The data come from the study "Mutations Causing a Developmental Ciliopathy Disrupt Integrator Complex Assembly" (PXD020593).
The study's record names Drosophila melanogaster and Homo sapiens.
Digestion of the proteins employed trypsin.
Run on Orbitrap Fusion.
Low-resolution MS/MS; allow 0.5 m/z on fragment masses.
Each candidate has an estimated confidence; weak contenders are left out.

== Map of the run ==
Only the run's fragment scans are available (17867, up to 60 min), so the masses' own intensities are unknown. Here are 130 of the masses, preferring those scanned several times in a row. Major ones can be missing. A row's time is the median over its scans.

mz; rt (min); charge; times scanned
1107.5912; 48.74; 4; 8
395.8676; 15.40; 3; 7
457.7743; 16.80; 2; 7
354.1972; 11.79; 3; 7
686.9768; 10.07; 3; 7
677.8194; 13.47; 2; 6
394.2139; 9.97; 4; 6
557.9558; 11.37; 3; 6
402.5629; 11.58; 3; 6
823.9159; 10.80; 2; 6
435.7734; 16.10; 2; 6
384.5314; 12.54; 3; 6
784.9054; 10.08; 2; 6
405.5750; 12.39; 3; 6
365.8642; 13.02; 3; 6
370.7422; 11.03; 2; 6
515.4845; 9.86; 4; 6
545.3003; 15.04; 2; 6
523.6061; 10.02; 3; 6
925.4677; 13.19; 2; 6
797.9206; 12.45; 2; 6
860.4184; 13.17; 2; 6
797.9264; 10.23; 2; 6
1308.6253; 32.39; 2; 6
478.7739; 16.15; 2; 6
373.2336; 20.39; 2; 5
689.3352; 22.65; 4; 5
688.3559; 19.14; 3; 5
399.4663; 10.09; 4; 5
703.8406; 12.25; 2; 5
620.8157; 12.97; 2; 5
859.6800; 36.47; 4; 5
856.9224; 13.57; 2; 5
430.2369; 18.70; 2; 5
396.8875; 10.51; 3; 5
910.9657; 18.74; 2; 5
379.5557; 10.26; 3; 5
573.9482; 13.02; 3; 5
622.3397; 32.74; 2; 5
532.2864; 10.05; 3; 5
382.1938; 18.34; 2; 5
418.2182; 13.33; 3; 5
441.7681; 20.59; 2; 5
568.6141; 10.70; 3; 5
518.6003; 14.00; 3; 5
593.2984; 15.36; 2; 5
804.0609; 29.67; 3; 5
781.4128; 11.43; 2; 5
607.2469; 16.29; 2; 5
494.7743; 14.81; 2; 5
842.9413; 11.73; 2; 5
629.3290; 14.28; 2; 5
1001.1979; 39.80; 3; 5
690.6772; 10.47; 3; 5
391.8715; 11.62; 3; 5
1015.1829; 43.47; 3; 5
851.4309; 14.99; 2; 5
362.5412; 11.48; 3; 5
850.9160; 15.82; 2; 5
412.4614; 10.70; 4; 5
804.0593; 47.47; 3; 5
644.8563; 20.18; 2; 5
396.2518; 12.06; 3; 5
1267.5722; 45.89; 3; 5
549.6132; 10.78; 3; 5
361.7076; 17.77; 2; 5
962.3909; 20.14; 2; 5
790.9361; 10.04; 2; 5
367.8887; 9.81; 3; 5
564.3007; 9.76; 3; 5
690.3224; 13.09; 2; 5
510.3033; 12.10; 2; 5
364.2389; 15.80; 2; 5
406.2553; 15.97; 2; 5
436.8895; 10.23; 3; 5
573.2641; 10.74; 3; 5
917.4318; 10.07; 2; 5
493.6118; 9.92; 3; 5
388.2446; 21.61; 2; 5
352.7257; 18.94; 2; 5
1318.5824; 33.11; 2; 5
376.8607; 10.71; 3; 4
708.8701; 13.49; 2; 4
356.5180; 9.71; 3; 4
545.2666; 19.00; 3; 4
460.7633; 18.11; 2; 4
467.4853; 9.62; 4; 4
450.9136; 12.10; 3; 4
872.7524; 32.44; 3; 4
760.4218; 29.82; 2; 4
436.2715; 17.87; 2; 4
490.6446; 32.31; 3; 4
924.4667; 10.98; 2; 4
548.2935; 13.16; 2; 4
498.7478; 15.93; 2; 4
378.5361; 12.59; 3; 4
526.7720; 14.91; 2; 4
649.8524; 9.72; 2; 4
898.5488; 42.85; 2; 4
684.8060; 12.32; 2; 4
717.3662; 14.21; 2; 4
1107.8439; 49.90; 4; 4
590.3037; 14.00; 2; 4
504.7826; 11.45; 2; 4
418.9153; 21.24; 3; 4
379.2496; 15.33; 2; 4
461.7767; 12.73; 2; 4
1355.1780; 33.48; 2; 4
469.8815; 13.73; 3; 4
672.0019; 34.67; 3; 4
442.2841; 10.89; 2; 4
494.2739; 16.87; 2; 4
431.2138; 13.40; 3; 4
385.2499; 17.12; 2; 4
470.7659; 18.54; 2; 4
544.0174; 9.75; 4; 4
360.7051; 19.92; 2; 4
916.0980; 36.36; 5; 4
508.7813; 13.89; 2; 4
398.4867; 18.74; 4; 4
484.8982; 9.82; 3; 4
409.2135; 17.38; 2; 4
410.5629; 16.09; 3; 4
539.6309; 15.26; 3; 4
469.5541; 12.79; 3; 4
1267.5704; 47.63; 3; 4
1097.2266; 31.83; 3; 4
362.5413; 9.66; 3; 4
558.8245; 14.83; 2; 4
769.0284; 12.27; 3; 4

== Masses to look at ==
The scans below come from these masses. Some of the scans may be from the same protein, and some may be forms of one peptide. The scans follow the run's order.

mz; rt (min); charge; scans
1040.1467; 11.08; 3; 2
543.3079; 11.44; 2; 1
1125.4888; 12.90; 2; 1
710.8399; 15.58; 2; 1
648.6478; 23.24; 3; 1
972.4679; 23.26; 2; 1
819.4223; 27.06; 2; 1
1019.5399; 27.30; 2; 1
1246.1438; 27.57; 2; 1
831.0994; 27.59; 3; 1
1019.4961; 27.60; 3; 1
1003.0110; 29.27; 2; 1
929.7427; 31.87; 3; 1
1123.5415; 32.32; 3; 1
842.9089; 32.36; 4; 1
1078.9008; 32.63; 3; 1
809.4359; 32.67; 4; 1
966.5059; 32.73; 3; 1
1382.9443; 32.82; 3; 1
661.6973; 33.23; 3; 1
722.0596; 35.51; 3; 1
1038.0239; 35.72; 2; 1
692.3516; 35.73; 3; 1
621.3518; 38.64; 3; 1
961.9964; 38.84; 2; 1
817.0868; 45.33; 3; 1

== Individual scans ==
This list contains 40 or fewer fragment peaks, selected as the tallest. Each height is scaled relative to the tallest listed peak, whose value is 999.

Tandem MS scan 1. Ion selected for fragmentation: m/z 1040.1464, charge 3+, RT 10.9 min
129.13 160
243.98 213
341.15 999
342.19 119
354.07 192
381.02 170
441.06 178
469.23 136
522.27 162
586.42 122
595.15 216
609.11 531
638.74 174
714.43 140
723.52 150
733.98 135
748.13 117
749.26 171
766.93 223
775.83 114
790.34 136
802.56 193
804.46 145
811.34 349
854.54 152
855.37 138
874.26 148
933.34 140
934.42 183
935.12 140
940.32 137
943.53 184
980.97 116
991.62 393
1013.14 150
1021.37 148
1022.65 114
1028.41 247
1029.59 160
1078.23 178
Fragment matches:
y3 341.15
b6 609.11
b17++ 811.34
b16-H2O++ 766.93
y2 243.98
y9 934.42
b4 441.06
y11 1078.23
y16++ 749.26
y10 1021.37
b9 874.26
y4 469.23
y7 790.34
b16++ or y17-H2O++ 775.83
Ranked matches: {"SPQKPAPPADQASTSSASTSGSGSGSSSM[+15.9949]QPPK": "almost certain, 99%"}
From: Polycomb protein Su(z)12 (Su(z)12, Q9NJG9)

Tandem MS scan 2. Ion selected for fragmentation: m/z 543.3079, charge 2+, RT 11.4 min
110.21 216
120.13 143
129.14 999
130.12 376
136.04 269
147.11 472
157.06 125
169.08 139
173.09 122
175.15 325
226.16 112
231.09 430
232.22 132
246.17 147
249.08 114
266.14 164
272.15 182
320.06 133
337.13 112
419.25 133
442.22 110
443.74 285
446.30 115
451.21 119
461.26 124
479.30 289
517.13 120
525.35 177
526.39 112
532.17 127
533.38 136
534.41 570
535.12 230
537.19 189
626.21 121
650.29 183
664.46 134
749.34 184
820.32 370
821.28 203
Fragment matches:
y1-H2O 129.14
parent-H2O++ 534.41
y1 147.11
y9++ 479.30
y8++ 443.74
imm. Y 136.04
y5 537.19
y7 749.34
y6 650.29
y2 246.17
b3-NH3 320.06
b5-NH3 532.17
b3 337.13
Ranked matches: {"QAHVIYGAVK": "almost certain, 99%"}
From: Gag protein (gag, O96739)

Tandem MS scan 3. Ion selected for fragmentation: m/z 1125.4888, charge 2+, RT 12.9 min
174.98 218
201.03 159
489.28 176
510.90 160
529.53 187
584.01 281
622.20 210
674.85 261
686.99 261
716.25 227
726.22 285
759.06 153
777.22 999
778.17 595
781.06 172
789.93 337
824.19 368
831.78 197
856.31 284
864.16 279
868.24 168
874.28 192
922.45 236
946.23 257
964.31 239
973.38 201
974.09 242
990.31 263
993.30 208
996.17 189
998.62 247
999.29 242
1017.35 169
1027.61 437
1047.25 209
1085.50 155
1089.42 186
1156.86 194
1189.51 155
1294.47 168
Fragment matches: none made
Ranked matches: not identified

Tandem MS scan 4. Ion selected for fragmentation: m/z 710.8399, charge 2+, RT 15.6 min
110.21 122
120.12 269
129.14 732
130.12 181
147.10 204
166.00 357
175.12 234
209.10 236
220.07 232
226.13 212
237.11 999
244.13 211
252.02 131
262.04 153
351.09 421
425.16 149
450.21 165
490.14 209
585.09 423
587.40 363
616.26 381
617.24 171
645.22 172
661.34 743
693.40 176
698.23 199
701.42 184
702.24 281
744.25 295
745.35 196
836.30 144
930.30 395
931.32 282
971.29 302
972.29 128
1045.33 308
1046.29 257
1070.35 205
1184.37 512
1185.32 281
Fragment matches:
b2 237.11
y10++ 661.34
y9 1184.37
y4 585.09
b3 351.09
y7 971.29
y9 isotope 1185.32
a2 209.10
y8 1070.35
y1 147.10
y5 698.23
b4 450.21
y2 262.04
y3 425.16
b7 836.30
y7 isotope 972.29
Ranked matches: {"VHNVC[+57.0215]LIC[+57.0215]YDK": "almost certain, 99%"}
From: IP09819p (Dmel\CG15602, Q4QQ70)

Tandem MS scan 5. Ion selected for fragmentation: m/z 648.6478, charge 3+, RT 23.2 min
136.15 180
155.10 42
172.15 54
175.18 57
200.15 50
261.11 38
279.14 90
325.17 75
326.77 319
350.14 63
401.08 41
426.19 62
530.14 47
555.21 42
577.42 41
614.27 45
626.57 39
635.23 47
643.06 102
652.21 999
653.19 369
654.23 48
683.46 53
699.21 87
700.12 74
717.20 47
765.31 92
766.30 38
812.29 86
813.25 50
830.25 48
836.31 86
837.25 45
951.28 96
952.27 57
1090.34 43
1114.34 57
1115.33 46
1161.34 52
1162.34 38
Fragment matches:
y5 652.21
y5 isotope 653.19
y5++ 326.77
imm. Y 136.15
y8 951.28
y6 765.31
b7-H2O or y12++ 699.21
b8-H2O 812.29
y7 836.31
y3 426.19
y1 175.18
y8 isotope 952.27
y9 1114.34
a2 172.15
b11-H2O 1161.34
b2 200.15
b8 830.25
b7 717.20
b5-NH3 530.14
y5-NH3 635.23
y9 isotope 1115.33
y7 isotope 837.25
y10++ 614.27
b10-H2O 1090.34
y4 555.21
b4-NH3 401.08
y6 isotope 766.30
b11-H2O isotope 1162.34
Ranked matches: {"QASMELGLYDAIPENHR": "almost certain, 99%"}
From: Gag protein (gag, O96739)

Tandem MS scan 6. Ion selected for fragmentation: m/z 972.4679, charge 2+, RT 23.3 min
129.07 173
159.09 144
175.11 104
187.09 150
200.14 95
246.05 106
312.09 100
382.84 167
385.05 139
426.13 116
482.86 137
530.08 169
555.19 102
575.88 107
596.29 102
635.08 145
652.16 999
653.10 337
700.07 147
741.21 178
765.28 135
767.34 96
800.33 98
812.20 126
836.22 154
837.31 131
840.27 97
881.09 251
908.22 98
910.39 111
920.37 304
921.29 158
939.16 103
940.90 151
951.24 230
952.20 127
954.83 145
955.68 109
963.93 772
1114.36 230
The same neutral mass as scan 5, in a different charge state and at about the same time. Shared peaks include scan 5's y1, y3, y4, y5, y6, y7, y8 and y9.
Fragment matches:
y5 652.16
y5 isotope 653.10
y9 1114.36
y8 951.24
b5-NH3 530.08
y7 836.22
b7-NH3 700.07
y5-NH3 635.08
y6 765.28
y8 isotope 952.20
b8-H2O 812.20
y3 426.13
y1 175.11
y4 555.19
y2 312.09
y16++ 908.22
Ranked matches: {"QASMELGLYDAIPENHR": "almost certain, 99%"}
From: Gag protein (gag, O96739)

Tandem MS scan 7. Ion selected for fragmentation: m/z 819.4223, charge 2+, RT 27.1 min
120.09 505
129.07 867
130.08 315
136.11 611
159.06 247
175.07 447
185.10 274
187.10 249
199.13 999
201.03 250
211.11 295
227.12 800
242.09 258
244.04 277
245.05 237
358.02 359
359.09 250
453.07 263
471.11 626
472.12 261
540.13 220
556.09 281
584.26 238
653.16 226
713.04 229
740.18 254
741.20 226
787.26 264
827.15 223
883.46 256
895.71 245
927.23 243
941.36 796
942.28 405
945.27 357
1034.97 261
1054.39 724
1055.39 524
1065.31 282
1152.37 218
Fragment matches:
a2 199.13
b2 227.12
y8 941.36
y9 1054.39
b4 or y8++ 471.11
imm. Y 136.11
y9 isotope 1055.39
y1 175.07
y8 isotope 942.28
y3 or b4-H2O 453.07
y6 740.18
b5 584.26
y5 653.16
y7 827.15
y4 540.13
Ranked matches: {"IIEDIINSSISYDR": "almost certain, 99%"}
From: Torsin-like protein (Torsin, O77277)

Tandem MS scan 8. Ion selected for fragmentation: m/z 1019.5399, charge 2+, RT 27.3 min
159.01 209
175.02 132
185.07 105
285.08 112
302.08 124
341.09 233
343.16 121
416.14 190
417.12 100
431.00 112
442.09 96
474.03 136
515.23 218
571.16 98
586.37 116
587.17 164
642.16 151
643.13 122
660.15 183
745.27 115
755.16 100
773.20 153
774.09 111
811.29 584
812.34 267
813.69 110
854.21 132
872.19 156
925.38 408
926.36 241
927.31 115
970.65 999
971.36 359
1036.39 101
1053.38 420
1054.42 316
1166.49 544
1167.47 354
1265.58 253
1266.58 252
Fragment matches:
y7 811.29
y10 1166.49
y9 1053.38
y8 925.38
y10 isotope 1167.47
y9 isotope 1054.42
y7 isotope 812.34
y11 1265.58
y11 isotope 1266.58
y8 isotope 926.36
y4 515.23
y3 416.14
b6 660.15
b8 872.19
b7 773.20
b6-H2O 642.16
y1 175.02
b8-H2O 854.21
b2 302.08
y5 586.37
a7 745.27
b3 431.00
y9-NH3 1036.39
b7-H2O 755.16
b5-H2O 571.16
Ranked matches: {"WDETGAIVIQNPQAVQLR": "almost certain, 99%"}
From: Mitotic spindle assembly checkpoint protein MAD2A (mad2, Q9VRQ2)

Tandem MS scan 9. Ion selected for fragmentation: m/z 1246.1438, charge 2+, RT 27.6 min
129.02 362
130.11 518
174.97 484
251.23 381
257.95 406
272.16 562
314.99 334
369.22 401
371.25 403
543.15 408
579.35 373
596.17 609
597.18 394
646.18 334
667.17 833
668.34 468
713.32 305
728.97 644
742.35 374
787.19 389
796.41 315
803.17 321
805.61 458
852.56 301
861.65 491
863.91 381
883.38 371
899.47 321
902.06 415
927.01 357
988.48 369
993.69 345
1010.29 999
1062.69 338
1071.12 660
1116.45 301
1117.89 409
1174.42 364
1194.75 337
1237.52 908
Fragment matches:
y9 1010.29
y6 667.17
y13++ 728.97
y5 596.17
y2 272.16
y1 174.97
y6 isotope 668.34
b5 543.15
b2 257.95
b3 371.25
y7 796.41
Ranked matches: {"EQLATFTEDHPVLLTEAPLNPR": "highly likely, 90%"}
From: Actin-related protein 1 (Arp1, P45889)

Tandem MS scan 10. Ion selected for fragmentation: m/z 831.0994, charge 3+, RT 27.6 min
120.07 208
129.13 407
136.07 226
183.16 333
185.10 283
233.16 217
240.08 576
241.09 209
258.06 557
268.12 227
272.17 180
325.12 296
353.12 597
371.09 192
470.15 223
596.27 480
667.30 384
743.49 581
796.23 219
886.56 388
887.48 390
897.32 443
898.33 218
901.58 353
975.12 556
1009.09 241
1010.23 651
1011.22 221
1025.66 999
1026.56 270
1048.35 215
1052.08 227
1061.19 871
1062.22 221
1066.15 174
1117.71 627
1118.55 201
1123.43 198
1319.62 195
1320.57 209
The same neutral mass as scan 9, in a different charge state and at about the same time. Recurring here: scan 9's b2, b3, y2, y5, y6 and y7.
Fragment matches:
y18++ 1025.66
y19++ 1061.19
y20++ 1117.71
b3-H2O 353.12
b2-H2O 240.08
b2 258.06
y17++ 975.12
y5 596.27
y8 897.32
y6 667.30
y16++ 901.58
y19-H2O++ 1052.08
y7 796.23
y8 isotope 898.33
imm. F 120.07
y10 1123.43
y12 1319.62
b3 371.09
y2 272.17
Ranked matches: {"EQLATFTEDHPVLLTEAPLNPR": "almost certain, 99%"}
From: Actin-related protein 1 (Arp1, P45889)

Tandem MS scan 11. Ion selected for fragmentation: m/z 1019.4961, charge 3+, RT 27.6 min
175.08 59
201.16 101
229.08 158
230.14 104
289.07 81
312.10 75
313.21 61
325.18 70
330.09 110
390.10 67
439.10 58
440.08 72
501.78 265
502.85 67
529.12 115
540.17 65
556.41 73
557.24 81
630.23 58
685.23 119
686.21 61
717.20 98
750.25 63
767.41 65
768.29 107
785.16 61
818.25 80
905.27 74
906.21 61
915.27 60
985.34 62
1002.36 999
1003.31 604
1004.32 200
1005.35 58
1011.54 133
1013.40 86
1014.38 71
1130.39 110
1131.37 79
Fragment matches:
y9 1002.36
y9 isotope 1003.31
y9++ 501.78
b2 229.08
b5 529.12
y10 1130.39
b3 330.09
y6 717.20
y2 289.07
y7 818.25
y10 isotope 1131.37
b3-H2O 312.10
y8 905.27
b4-H2O 440.08
b7 785.16
y1 175.08
y5 630.23
Ranked matches: {"DLTQAQQNNPLNNTLNFQPSTSNNINR": "almost certain, 99%"}
From: Gag protein (gag, O96739)

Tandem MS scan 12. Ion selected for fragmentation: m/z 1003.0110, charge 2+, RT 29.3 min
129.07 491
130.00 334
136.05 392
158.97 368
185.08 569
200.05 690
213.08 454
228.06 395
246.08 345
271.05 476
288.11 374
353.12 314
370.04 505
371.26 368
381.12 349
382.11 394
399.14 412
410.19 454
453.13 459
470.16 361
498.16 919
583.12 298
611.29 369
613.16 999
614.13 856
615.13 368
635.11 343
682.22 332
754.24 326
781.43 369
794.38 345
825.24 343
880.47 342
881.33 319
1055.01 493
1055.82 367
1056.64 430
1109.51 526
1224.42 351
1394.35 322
Fragment matches:
b6 498.16
b3 200.05
y9 1109.51
b2 129.07
b4 271.05
b5 399.14
y2-H2O 228.06
b5-NH3 382.11
b9 781.43
b7 611.29
y10 1224.42
b5-H2O 381.12
y2 246.08
b8 682.22
y13++ 754.24
a7 583.12
Ranked matches: {"AGAAQVIAVDC[+57.0215]SNIIEFAR": "almost certain, 99%"}
From: type I protein arginine methyltransferase (CG6554, C0MJ37)

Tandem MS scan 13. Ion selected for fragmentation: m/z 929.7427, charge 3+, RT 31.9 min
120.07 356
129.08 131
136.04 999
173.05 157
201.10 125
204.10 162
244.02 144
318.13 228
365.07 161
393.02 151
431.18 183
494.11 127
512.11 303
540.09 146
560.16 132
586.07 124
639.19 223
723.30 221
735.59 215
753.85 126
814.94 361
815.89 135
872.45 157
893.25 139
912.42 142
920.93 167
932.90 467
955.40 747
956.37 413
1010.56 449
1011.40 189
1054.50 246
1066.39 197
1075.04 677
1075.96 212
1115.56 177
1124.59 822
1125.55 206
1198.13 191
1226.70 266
Fragment matches:
imm. Y 136.04
y19++ 1124.59
y18++ 1075.04
y17++ 1010.56
y14++ 814.94
imm. F 120.07
y21++ or b21-H2O++ 1226.70
y3 318.13
b6 639.19
y6 723.30
y18-NH3++ or y18-H2O++ 1066.39
y20++ 1198.13
y4 431.18
y19-H2O++ 1115.56
y2 204.10
a4 365.07
b2 173.05
y15++ 872.45
b4 393.02
b5 540.09
y5 560.16
y1-H2O 129.08
Ranked matches: {"N[+0.9840]GYGFVEFEDYRDADDAVYELNGK": "almost certain, 98%"}
From: Serine-arginine protein 55 (B52, P26686)

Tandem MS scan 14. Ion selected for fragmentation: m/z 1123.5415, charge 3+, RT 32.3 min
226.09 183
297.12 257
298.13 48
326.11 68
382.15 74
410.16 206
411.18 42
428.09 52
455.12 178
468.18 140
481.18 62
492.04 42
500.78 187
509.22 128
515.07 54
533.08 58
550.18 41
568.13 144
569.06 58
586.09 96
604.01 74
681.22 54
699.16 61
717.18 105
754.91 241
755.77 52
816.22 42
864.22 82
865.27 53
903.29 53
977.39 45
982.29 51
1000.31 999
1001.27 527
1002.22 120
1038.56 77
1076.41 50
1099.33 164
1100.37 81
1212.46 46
Fragment matches:
y10 1000.31
y10 isotope 1001.27
y15++ 754.91
y10++ 500.78
y11 1099.33
y4 468.18
b8 717.18
b7-H2O 586.09
b9 864.22
y11 isotope 1100.37
y20++ 1038.56
b7 604.01
b8-H2O 699.16
b6 533.08
b6-H2O 515.07
y9 903.29
y10-H2O 982.29
y12 1212.46
y8 816.22
y11++ 550.18
Ranked matches: {"SSDGADALFNDSLPVEELPQALVPSSSSSPHSK": "highly likely, 90%"}
From: IP09819p (Dmel\CG15602, Q4QQ70)

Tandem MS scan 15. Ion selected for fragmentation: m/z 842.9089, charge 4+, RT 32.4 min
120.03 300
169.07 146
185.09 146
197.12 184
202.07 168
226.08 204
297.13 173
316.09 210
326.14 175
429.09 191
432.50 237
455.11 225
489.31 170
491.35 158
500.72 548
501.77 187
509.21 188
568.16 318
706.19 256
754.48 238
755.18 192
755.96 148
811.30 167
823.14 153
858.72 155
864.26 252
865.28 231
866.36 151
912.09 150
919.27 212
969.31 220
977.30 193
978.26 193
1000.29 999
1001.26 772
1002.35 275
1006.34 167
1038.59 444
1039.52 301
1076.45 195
Same neutral mass as scan 14, at another charge and at about the same time. The peaks in common include scan 14's b9, y10, y10++ and y20++.
Fragment matches:
y10 1000.29
y10 isotope 1001.26
y10++ 500.72
y20++ 1038.59
imm. F 120.03
y14++ 706.19
b9 864.26
b10 978.26
y16++ 811.30
Ranked matches: {"SSDGADALFNDSLPVEELPQALVPSSSSSPHSK": "about even, 60%", "something else": "about even, 40%"}
From: IP09819p (Dmel\CG15602, Q4QQ70), if the peptide is right

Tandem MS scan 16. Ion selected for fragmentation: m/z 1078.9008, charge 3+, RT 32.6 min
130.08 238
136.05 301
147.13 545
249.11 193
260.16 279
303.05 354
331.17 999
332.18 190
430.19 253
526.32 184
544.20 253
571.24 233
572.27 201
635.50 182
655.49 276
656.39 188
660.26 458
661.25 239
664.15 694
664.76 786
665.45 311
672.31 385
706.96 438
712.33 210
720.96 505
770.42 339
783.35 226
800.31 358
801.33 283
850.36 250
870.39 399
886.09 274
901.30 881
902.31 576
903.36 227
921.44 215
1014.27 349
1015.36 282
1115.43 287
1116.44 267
Fragment matches:
y3 331.17
y8 901.30
b13++ 664.76
y8 isotope 902.31
y1 147.13
b14++ 720.96
b5 660.26
b7 870.39
y6 672.31
y7 800.31
y9 or b9 1014.27
b15++ 770.42
imm. Y 136.05
y10 1115.43
y2 260.16
b17++ 886.09
y4 430.19
y5 544.20
b16++ 850.36
b5 isotope 661.25
y7-NH3 783.35
b18++ 921.44
a2 249.11
y5-H2O 526.32
Ranked matches: {"YINLRPIGSGAQGIVC[+57.0215]AAYDTITQQNVAIK": "almost certain, 99%"}
From: Stress-activated protein kinase JNK (bsk, P92208)

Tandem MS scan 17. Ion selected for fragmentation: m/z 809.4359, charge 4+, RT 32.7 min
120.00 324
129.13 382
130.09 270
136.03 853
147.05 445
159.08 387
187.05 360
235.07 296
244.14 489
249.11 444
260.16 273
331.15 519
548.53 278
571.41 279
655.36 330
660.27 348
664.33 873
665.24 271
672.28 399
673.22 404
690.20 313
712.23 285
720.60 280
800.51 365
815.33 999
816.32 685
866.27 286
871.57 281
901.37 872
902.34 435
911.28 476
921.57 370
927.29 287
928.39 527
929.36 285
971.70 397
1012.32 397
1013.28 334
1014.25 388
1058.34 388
Same neutral mass as scan 16, at another charge and at about the same time. Shared peaks include that scan's b14++, b18++, y1, y2, y3, y6, y7 and y8.
Fragment matches:
b13++ 664.33
y8 901.37
imm. Y 136.03
y3 331.15
y26+++ 911.28
y1 147.05
a2 249.11
y8 isotope 902.34
y6 672.28
b18++ 921.57
y7 800.51
b5 660.27
b8 927.29
b14++ 720.60
y2 260.16
Ranked matches: {"YINLRPIGSGAQGIVC[+57.0215]AAYDTITQQNVAIK": "highly likely, 90%"}
From: Stress-activated protein kinase JNK (bsk, P92208)

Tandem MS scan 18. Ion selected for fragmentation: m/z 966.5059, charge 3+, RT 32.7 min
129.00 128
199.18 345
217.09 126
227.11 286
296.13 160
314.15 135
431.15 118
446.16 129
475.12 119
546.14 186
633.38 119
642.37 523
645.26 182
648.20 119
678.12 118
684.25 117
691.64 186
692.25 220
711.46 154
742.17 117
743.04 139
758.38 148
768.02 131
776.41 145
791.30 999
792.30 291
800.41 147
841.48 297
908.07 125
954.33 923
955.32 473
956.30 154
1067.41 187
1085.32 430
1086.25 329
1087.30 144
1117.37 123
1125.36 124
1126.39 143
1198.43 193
Fragment matches:
y7 791.30
y8 954.33
b12++ 642.37
y8 isotope 955.32
y9 1085.32
a2 199.18
y9 isotope 1086.25
b16-H2O++ 841.48
y7 isotope 792.30
b2 227.11
b13++ 692.25
y10 1198.43
b10 or y9-H2O 1067.41
b3-H2O 296.13
y13++ 758.38
b7 800.41
b3 314.15
y4 446.16
y1-H2O 129.00
b14++ 742.17
Ranked matches: {"ILSIMNKPAVTDVTSELMYPTFEAVK": "highly likely, 90%"}
From: HL05936p (Neos, Q7KLX0)

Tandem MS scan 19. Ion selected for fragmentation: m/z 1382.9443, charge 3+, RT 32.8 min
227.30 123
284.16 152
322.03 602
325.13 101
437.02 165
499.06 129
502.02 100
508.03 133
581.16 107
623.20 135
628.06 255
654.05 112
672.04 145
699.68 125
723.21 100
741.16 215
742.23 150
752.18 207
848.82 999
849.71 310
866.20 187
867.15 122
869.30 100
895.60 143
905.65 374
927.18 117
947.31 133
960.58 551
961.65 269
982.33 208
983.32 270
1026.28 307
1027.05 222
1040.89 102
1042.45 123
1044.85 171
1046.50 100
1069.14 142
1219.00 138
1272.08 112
Fragment matches:
y13++ 848.82
y2 322.03
y14++ 905.65
y8 1026.28
b9 982.33
y6 752.18
y7 866.20
y3 437.02
y20++ 1219.00
y5 623.20
y4 508.03
y7 isotope 867.15
b20++ 1040.89
b8 869.30
Ranked matches: {"LPEPSESEISPINTESPGNTEELPWC[+57.0215]NIC[+57.0215]NEDADFR": "highly likely, 90%"}
From: IP09819p (Dmel\CG15602, Q4QQ70)

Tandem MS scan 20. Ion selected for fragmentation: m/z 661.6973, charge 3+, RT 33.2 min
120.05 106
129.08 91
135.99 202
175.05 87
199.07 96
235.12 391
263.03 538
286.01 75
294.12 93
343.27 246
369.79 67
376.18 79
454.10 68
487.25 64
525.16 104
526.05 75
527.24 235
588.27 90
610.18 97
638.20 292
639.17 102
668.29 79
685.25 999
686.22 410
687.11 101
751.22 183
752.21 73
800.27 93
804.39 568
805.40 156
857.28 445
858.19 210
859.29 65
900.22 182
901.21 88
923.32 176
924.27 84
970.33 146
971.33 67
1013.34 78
Fragment matches:
y6 685.25
y15++ 804.39
b2 263.03
y8 857.28
y6 isotope 686.22
a2 235.12
y6++ 343.27
y8 isotope 858.19
imm. Y 135.99
b8 900.22
y9 970.33
y7 800.27
y5 588.27
b8 isotope 901.21
y1 175.05
b3 376.18
y6-NH3 668.29
b9 1013.34
y9 isotope 971.33
y4 487.25
Ranked matches: {"VYIPPVC[+57.0215]ALLGDPTVNVR": "almost certain, 99%"}
From: CLIP-associating protein (chb, Q9NBD7)

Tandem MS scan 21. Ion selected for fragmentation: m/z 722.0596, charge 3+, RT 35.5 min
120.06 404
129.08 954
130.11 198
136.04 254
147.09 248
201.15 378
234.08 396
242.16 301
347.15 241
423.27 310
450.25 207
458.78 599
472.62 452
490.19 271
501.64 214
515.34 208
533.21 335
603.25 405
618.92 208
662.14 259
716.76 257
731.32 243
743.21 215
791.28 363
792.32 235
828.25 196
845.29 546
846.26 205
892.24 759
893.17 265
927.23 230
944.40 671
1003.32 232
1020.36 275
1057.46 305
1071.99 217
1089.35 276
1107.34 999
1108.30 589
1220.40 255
Fragment matches:
y9 1107.34
y7 892.24
b8 944.40
y9 isotope 1108.30
b7 845.29
b8++ 472.62
b5 603.25
imm. F 120.06
y2 234.08
y6 791.28
y4 533.21
b7++ 423.27
b9 1057.46
b2 242.16
y9-H2O 1089.35
y8 1020.36
b4 490.19
y7 isotope 893.17
y5 662.14
y10 1220.40
y1 147.09
b6 731.32
y3 347.15
y6 isotope 792.32
y8-NH3 1003.32
b13-H2O++ or b13-NH3++ 743.21
b7 isotope 846.26
b7-NH3 828.25
Ranked matches: {"IKTFLQNVLSQTEEWLSK": "almost certain, 99%"}
From: Mitotic spindle assembly checkpoint protein MAD2A (mad2, Q9VRQ2)

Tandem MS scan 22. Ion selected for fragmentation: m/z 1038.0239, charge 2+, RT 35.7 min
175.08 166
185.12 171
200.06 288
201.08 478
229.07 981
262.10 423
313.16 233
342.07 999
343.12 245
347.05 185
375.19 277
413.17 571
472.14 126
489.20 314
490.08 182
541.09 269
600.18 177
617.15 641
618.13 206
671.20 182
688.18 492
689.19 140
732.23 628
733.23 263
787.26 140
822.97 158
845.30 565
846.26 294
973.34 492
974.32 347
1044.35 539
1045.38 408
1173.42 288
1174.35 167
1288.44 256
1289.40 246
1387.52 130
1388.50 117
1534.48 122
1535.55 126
Fragment matches:
b3 342.07
b2 229.07
y5 617.15
y6 732.23
b4 413.17
y7 845.30
y9 1044.35
b6 688.18
y8 973.34
a2 201.08
y2 262.10
y9 isotope 1045.38
y8 isotope 974.32
y4 489.20
y7 isotope 846.26
y10 1173.42
y3 375.19
b5 541.09
y6 isotope 733.23
y11 1288.44
y11 isotope 1289.40
y5 isotope 618.13
b6-NH3 671.20
y5-NH3 600.18
y10 isotope 1174.35
y1 175.08
y14-H2O++ 822.97
b6 isotope 689.19
b7 787.26
y12 1387.52
y4-NH3 472.14
y13 isotope 1535.55
y13 1534.48
y12 isotope 1388.50
Ranked matches: {"DLLAQFVDEAQLDQNISR": "almost certain, 99%"}
From: IP09819p (Dmel\CG15602, Q4QQ70)

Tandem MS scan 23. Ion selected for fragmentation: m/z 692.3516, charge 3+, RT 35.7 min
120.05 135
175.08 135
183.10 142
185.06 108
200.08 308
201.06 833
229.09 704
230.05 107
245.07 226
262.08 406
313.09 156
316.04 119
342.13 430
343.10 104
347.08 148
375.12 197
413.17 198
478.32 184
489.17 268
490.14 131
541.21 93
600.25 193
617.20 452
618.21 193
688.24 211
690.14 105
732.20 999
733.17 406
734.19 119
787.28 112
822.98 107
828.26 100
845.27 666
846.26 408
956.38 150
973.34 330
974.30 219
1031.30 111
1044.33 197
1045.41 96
Same neutral mass as scan 22, in a different charge state and at about the same time. The peaks in common include that scan's y2, y3, y4, y5, y6, y7, y8 and y9.
Fragment matches:
y6 732.20
a2 201.06
b2 229.09
y7 845.27
y5 617.20
b3 342.13
y7 isotope 846.26
y6 isotope 733.17
y2 262.08
y8 973.34
y4 489.17
y4++ or y2-NH3 245.07
y8 isotope 974.30
b6 688.24
b4 413.17
y9 1044.33
y3 375.12
y5-NH3 600.25
y5 isotope 618.21
y8-NH3 956.38
y1 175.08
imm. F 120.05
b7 787.28
b9 1031.30
y14-H2O++ 822.98
y7-NH3 828.26
y9 isotope 1045.41
b5 541.21
Ranked matches: {"DLLAQFVDEAQLDQNISR": "almost certain, 99%"}
From: IP09819p (Dmel\CG15602, Q4QQ70)

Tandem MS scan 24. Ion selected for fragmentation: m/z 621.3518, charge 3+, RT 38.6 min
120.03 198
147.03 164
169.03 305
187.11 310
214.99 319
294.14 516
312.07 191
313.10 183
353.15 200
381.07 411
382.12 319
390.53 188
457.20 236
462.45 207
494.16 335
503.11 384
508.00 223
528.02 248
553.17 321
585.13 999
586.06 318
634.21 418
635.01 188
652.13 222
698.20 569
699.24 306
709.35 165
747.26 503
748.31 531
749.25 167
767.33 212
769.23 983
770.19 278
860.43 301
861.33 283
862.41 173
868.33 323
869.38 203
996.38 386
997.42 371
Fragment matches:
y5 585.13
y7 769.23
y6 698.20
y2 294.14
y10 996.38
y8 868.33
b2 214.99
y5 isotope 586.06
y6 isotope 699.24
y7 isotope 770.19
y4 528.02
y3 457.20
b8 767.33
b10++ 462.45
y8 isotope 869.38
imm. F 120.03
b3 312.07
y1 147.03
Ranked matches: {"VDPLTIGAVGAVALGAYFK": "almost certain, 99%"}
From: Torsin-like protein (Torsin, O77277)

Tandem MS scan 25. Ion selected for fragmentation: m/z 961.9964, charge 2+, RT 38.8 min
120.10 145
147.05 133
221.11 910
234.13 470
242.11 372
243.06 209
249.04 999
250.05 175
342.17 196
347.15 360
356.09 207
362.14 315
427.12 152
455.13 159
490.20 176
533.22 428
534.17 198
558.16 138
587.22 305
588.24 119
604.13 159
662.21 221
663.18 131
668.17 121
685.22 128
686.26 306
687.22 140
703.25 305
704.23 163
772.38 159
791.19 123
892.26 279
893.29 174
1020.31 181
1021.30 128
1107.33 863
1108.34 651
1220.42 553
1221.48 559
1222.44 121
Against scan 21, this peptide measures about 241.18 Da lighter. Shared peaks include scan 21's y3, y4, y5, y6, y7, y8, y9 and y10. Shifted by that mass: scan 21's b4 to 249.04 (b2 here), b5 to 362.14 (b3 here), b6 to 490.20 (b4 here), b7 to 604.13 (b5 here), b8 to 703.25 (b6 here).
Fragment matches:
b2 249.04
a2 221.11
y9 1107.33
y9 isotope 1108.34
y10 1220.42
y2 234.13
y4 533.22
y3 347.15
b3 362.14
b6-NH3 686.26
b5-NH3 587.22
b6 703.25
y7 892.26
y5 662.21
y4 isotope 534.17
y8 1020.31
b4 490.20
y7 isotope 893.29
b6 isotope 704.23
y13-H2O++ 772.38
b5 604.13
imm. F 120.10
b6-NH3 isotope 687.22
y1 147.05
y8 isotope 1021.30
b6-H2O 685.22
y6 791.19
b5-NH3 isotope 588.24
Ranked matches: {"TFLQNVLSQTEEWLSK": "almost certain, 99%"}
From: Mitotic spindle assembly checkpoint protein MAD2A (mad2, Q9VRQ2)

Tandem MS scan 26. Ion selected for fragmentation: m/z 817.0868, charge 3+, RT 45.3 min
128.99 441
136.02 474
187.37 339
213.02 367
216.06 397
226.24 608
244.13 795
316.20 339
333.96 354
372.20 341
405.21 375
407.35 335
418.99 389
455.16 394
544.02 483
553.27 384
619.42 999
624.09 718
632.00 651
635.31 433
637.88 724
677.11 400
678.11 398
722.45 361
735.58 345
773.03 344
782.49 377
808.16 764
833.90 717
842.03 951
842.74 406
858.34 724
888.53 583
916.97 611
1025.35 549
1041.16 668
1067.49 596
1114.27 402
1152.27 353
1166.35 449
Fragment matches: none made
Ranked matches: unidentified

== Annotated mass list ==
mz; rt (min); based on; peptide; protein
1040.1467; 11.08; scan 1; SPQKPAPPADQASTSSASTSGSGSGSSSM[+15.9949]QPPK; Su(z)12
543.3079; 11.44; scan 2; QAHVIYGAVK; gag
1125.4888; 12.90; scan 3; unknown; -
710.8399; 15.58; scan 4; VHNVC[+57.0215]LIC[+57.0215]YDK; IP09819p (Q4QQ70)
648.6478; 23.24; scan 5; QASMELGLYDAIPENHR; gag
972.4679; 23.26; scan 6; QASMELGLYDAIPENHR; gag
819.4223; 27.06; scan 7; IIEDIINSSISYDR; Torsin
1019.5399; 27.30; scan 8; WDETGAIVIQNPQAVQLR; mad2
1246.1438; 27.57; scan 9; EQLATFTEDHPVLLTEAPLNPR; Arp1
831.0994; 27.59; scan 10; EQLATFTEDHPVLLTEAPLNPR; Arp1
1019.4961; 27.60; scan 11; DLTQAQQNNPLNNTLNFQPSTSNNINR; gag
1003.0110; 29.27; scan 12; AGAAQVIAVDC[+57.0215]SNIIEFAR; type I protein arginine methyltransferase (C0MJ37)
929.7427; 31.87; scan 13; N[+0.9840]GYGFVEFEDYRDADDAVYELNGK; B52
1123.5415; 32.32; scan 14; SSDGADALFNDSLPVEELPQALVPSSSSSPHSK; IP09819p (Q4QQ70)
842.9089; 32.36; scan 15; SSDGADALFNDSLPVEELPQALVPSSSSSPHSK (uncertain); IP09819p (Q4QQ70), if the peptide is right
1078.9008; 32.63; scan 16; YINLRPIGSGAQGIVC[+57.0215]AAYDTITQQNVAIK; bsk
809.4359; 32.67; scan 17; YINLRPIGSGAQGIVC[+57.0215]AAYDTITQQNVAIK; bsk
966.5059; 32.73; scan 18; ILSIMNKPAVTDVTSELMYPTFEAVK; Neos
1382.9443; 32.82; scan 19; LPEPSESEISPINTESPGNTEELPWC[+57.0215]NIC[+57.0215]NEDADFR; IP09819p (Q4QQ70)
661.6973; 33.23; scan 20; VYIPPVC[+57.0215]ALLGDPTVNVR; chb
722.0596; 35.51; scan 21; IKTFLQNVLSQTEEWLSK; mad2
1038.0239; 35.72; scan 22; DLLAQFVDEAQLDQNISR; IP09819p (Q4QQ70)
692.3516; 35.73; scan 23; DLLAQFVDEAQLDQNISR; IP09819p (Q4QQ70)
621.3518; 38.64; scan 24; VDPLTIGAVGAVALGAYFK; Torsin
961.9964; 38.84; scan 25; TFLQNVLSQTEEWLSK; mad2
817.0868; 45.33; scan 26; unknown; -

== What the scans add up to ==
- Scans 2, 5, 6 and 11: 3 peptides of Gag protein (gag, O96739). These scans cover residues 59-68, 187-203 and 282-308 of its 347 residues.
- Scans 4, 14, 19, 22 and 23: 4 peptides of IP09819p (Dmel\CG15602, Q4QQ70). These scans cover residues 44-54, 89-121, 188-205 and 264-299 of its 342 residues. Scan 15 may belong here too.
- Scans 7 and 24: 2 peptides of Torsin-like protein (Torsin, O77277). These scans cover residues 25-43 and 305-318 of its 340 residues.
- Scans 8, 21 and 25: 3 peptides of Mitotic spindle assembly checkpoint protein MAD2A (mad2, Q9VRQ2). These scans cover residues 61-78 and 171-188 of its 207 residues.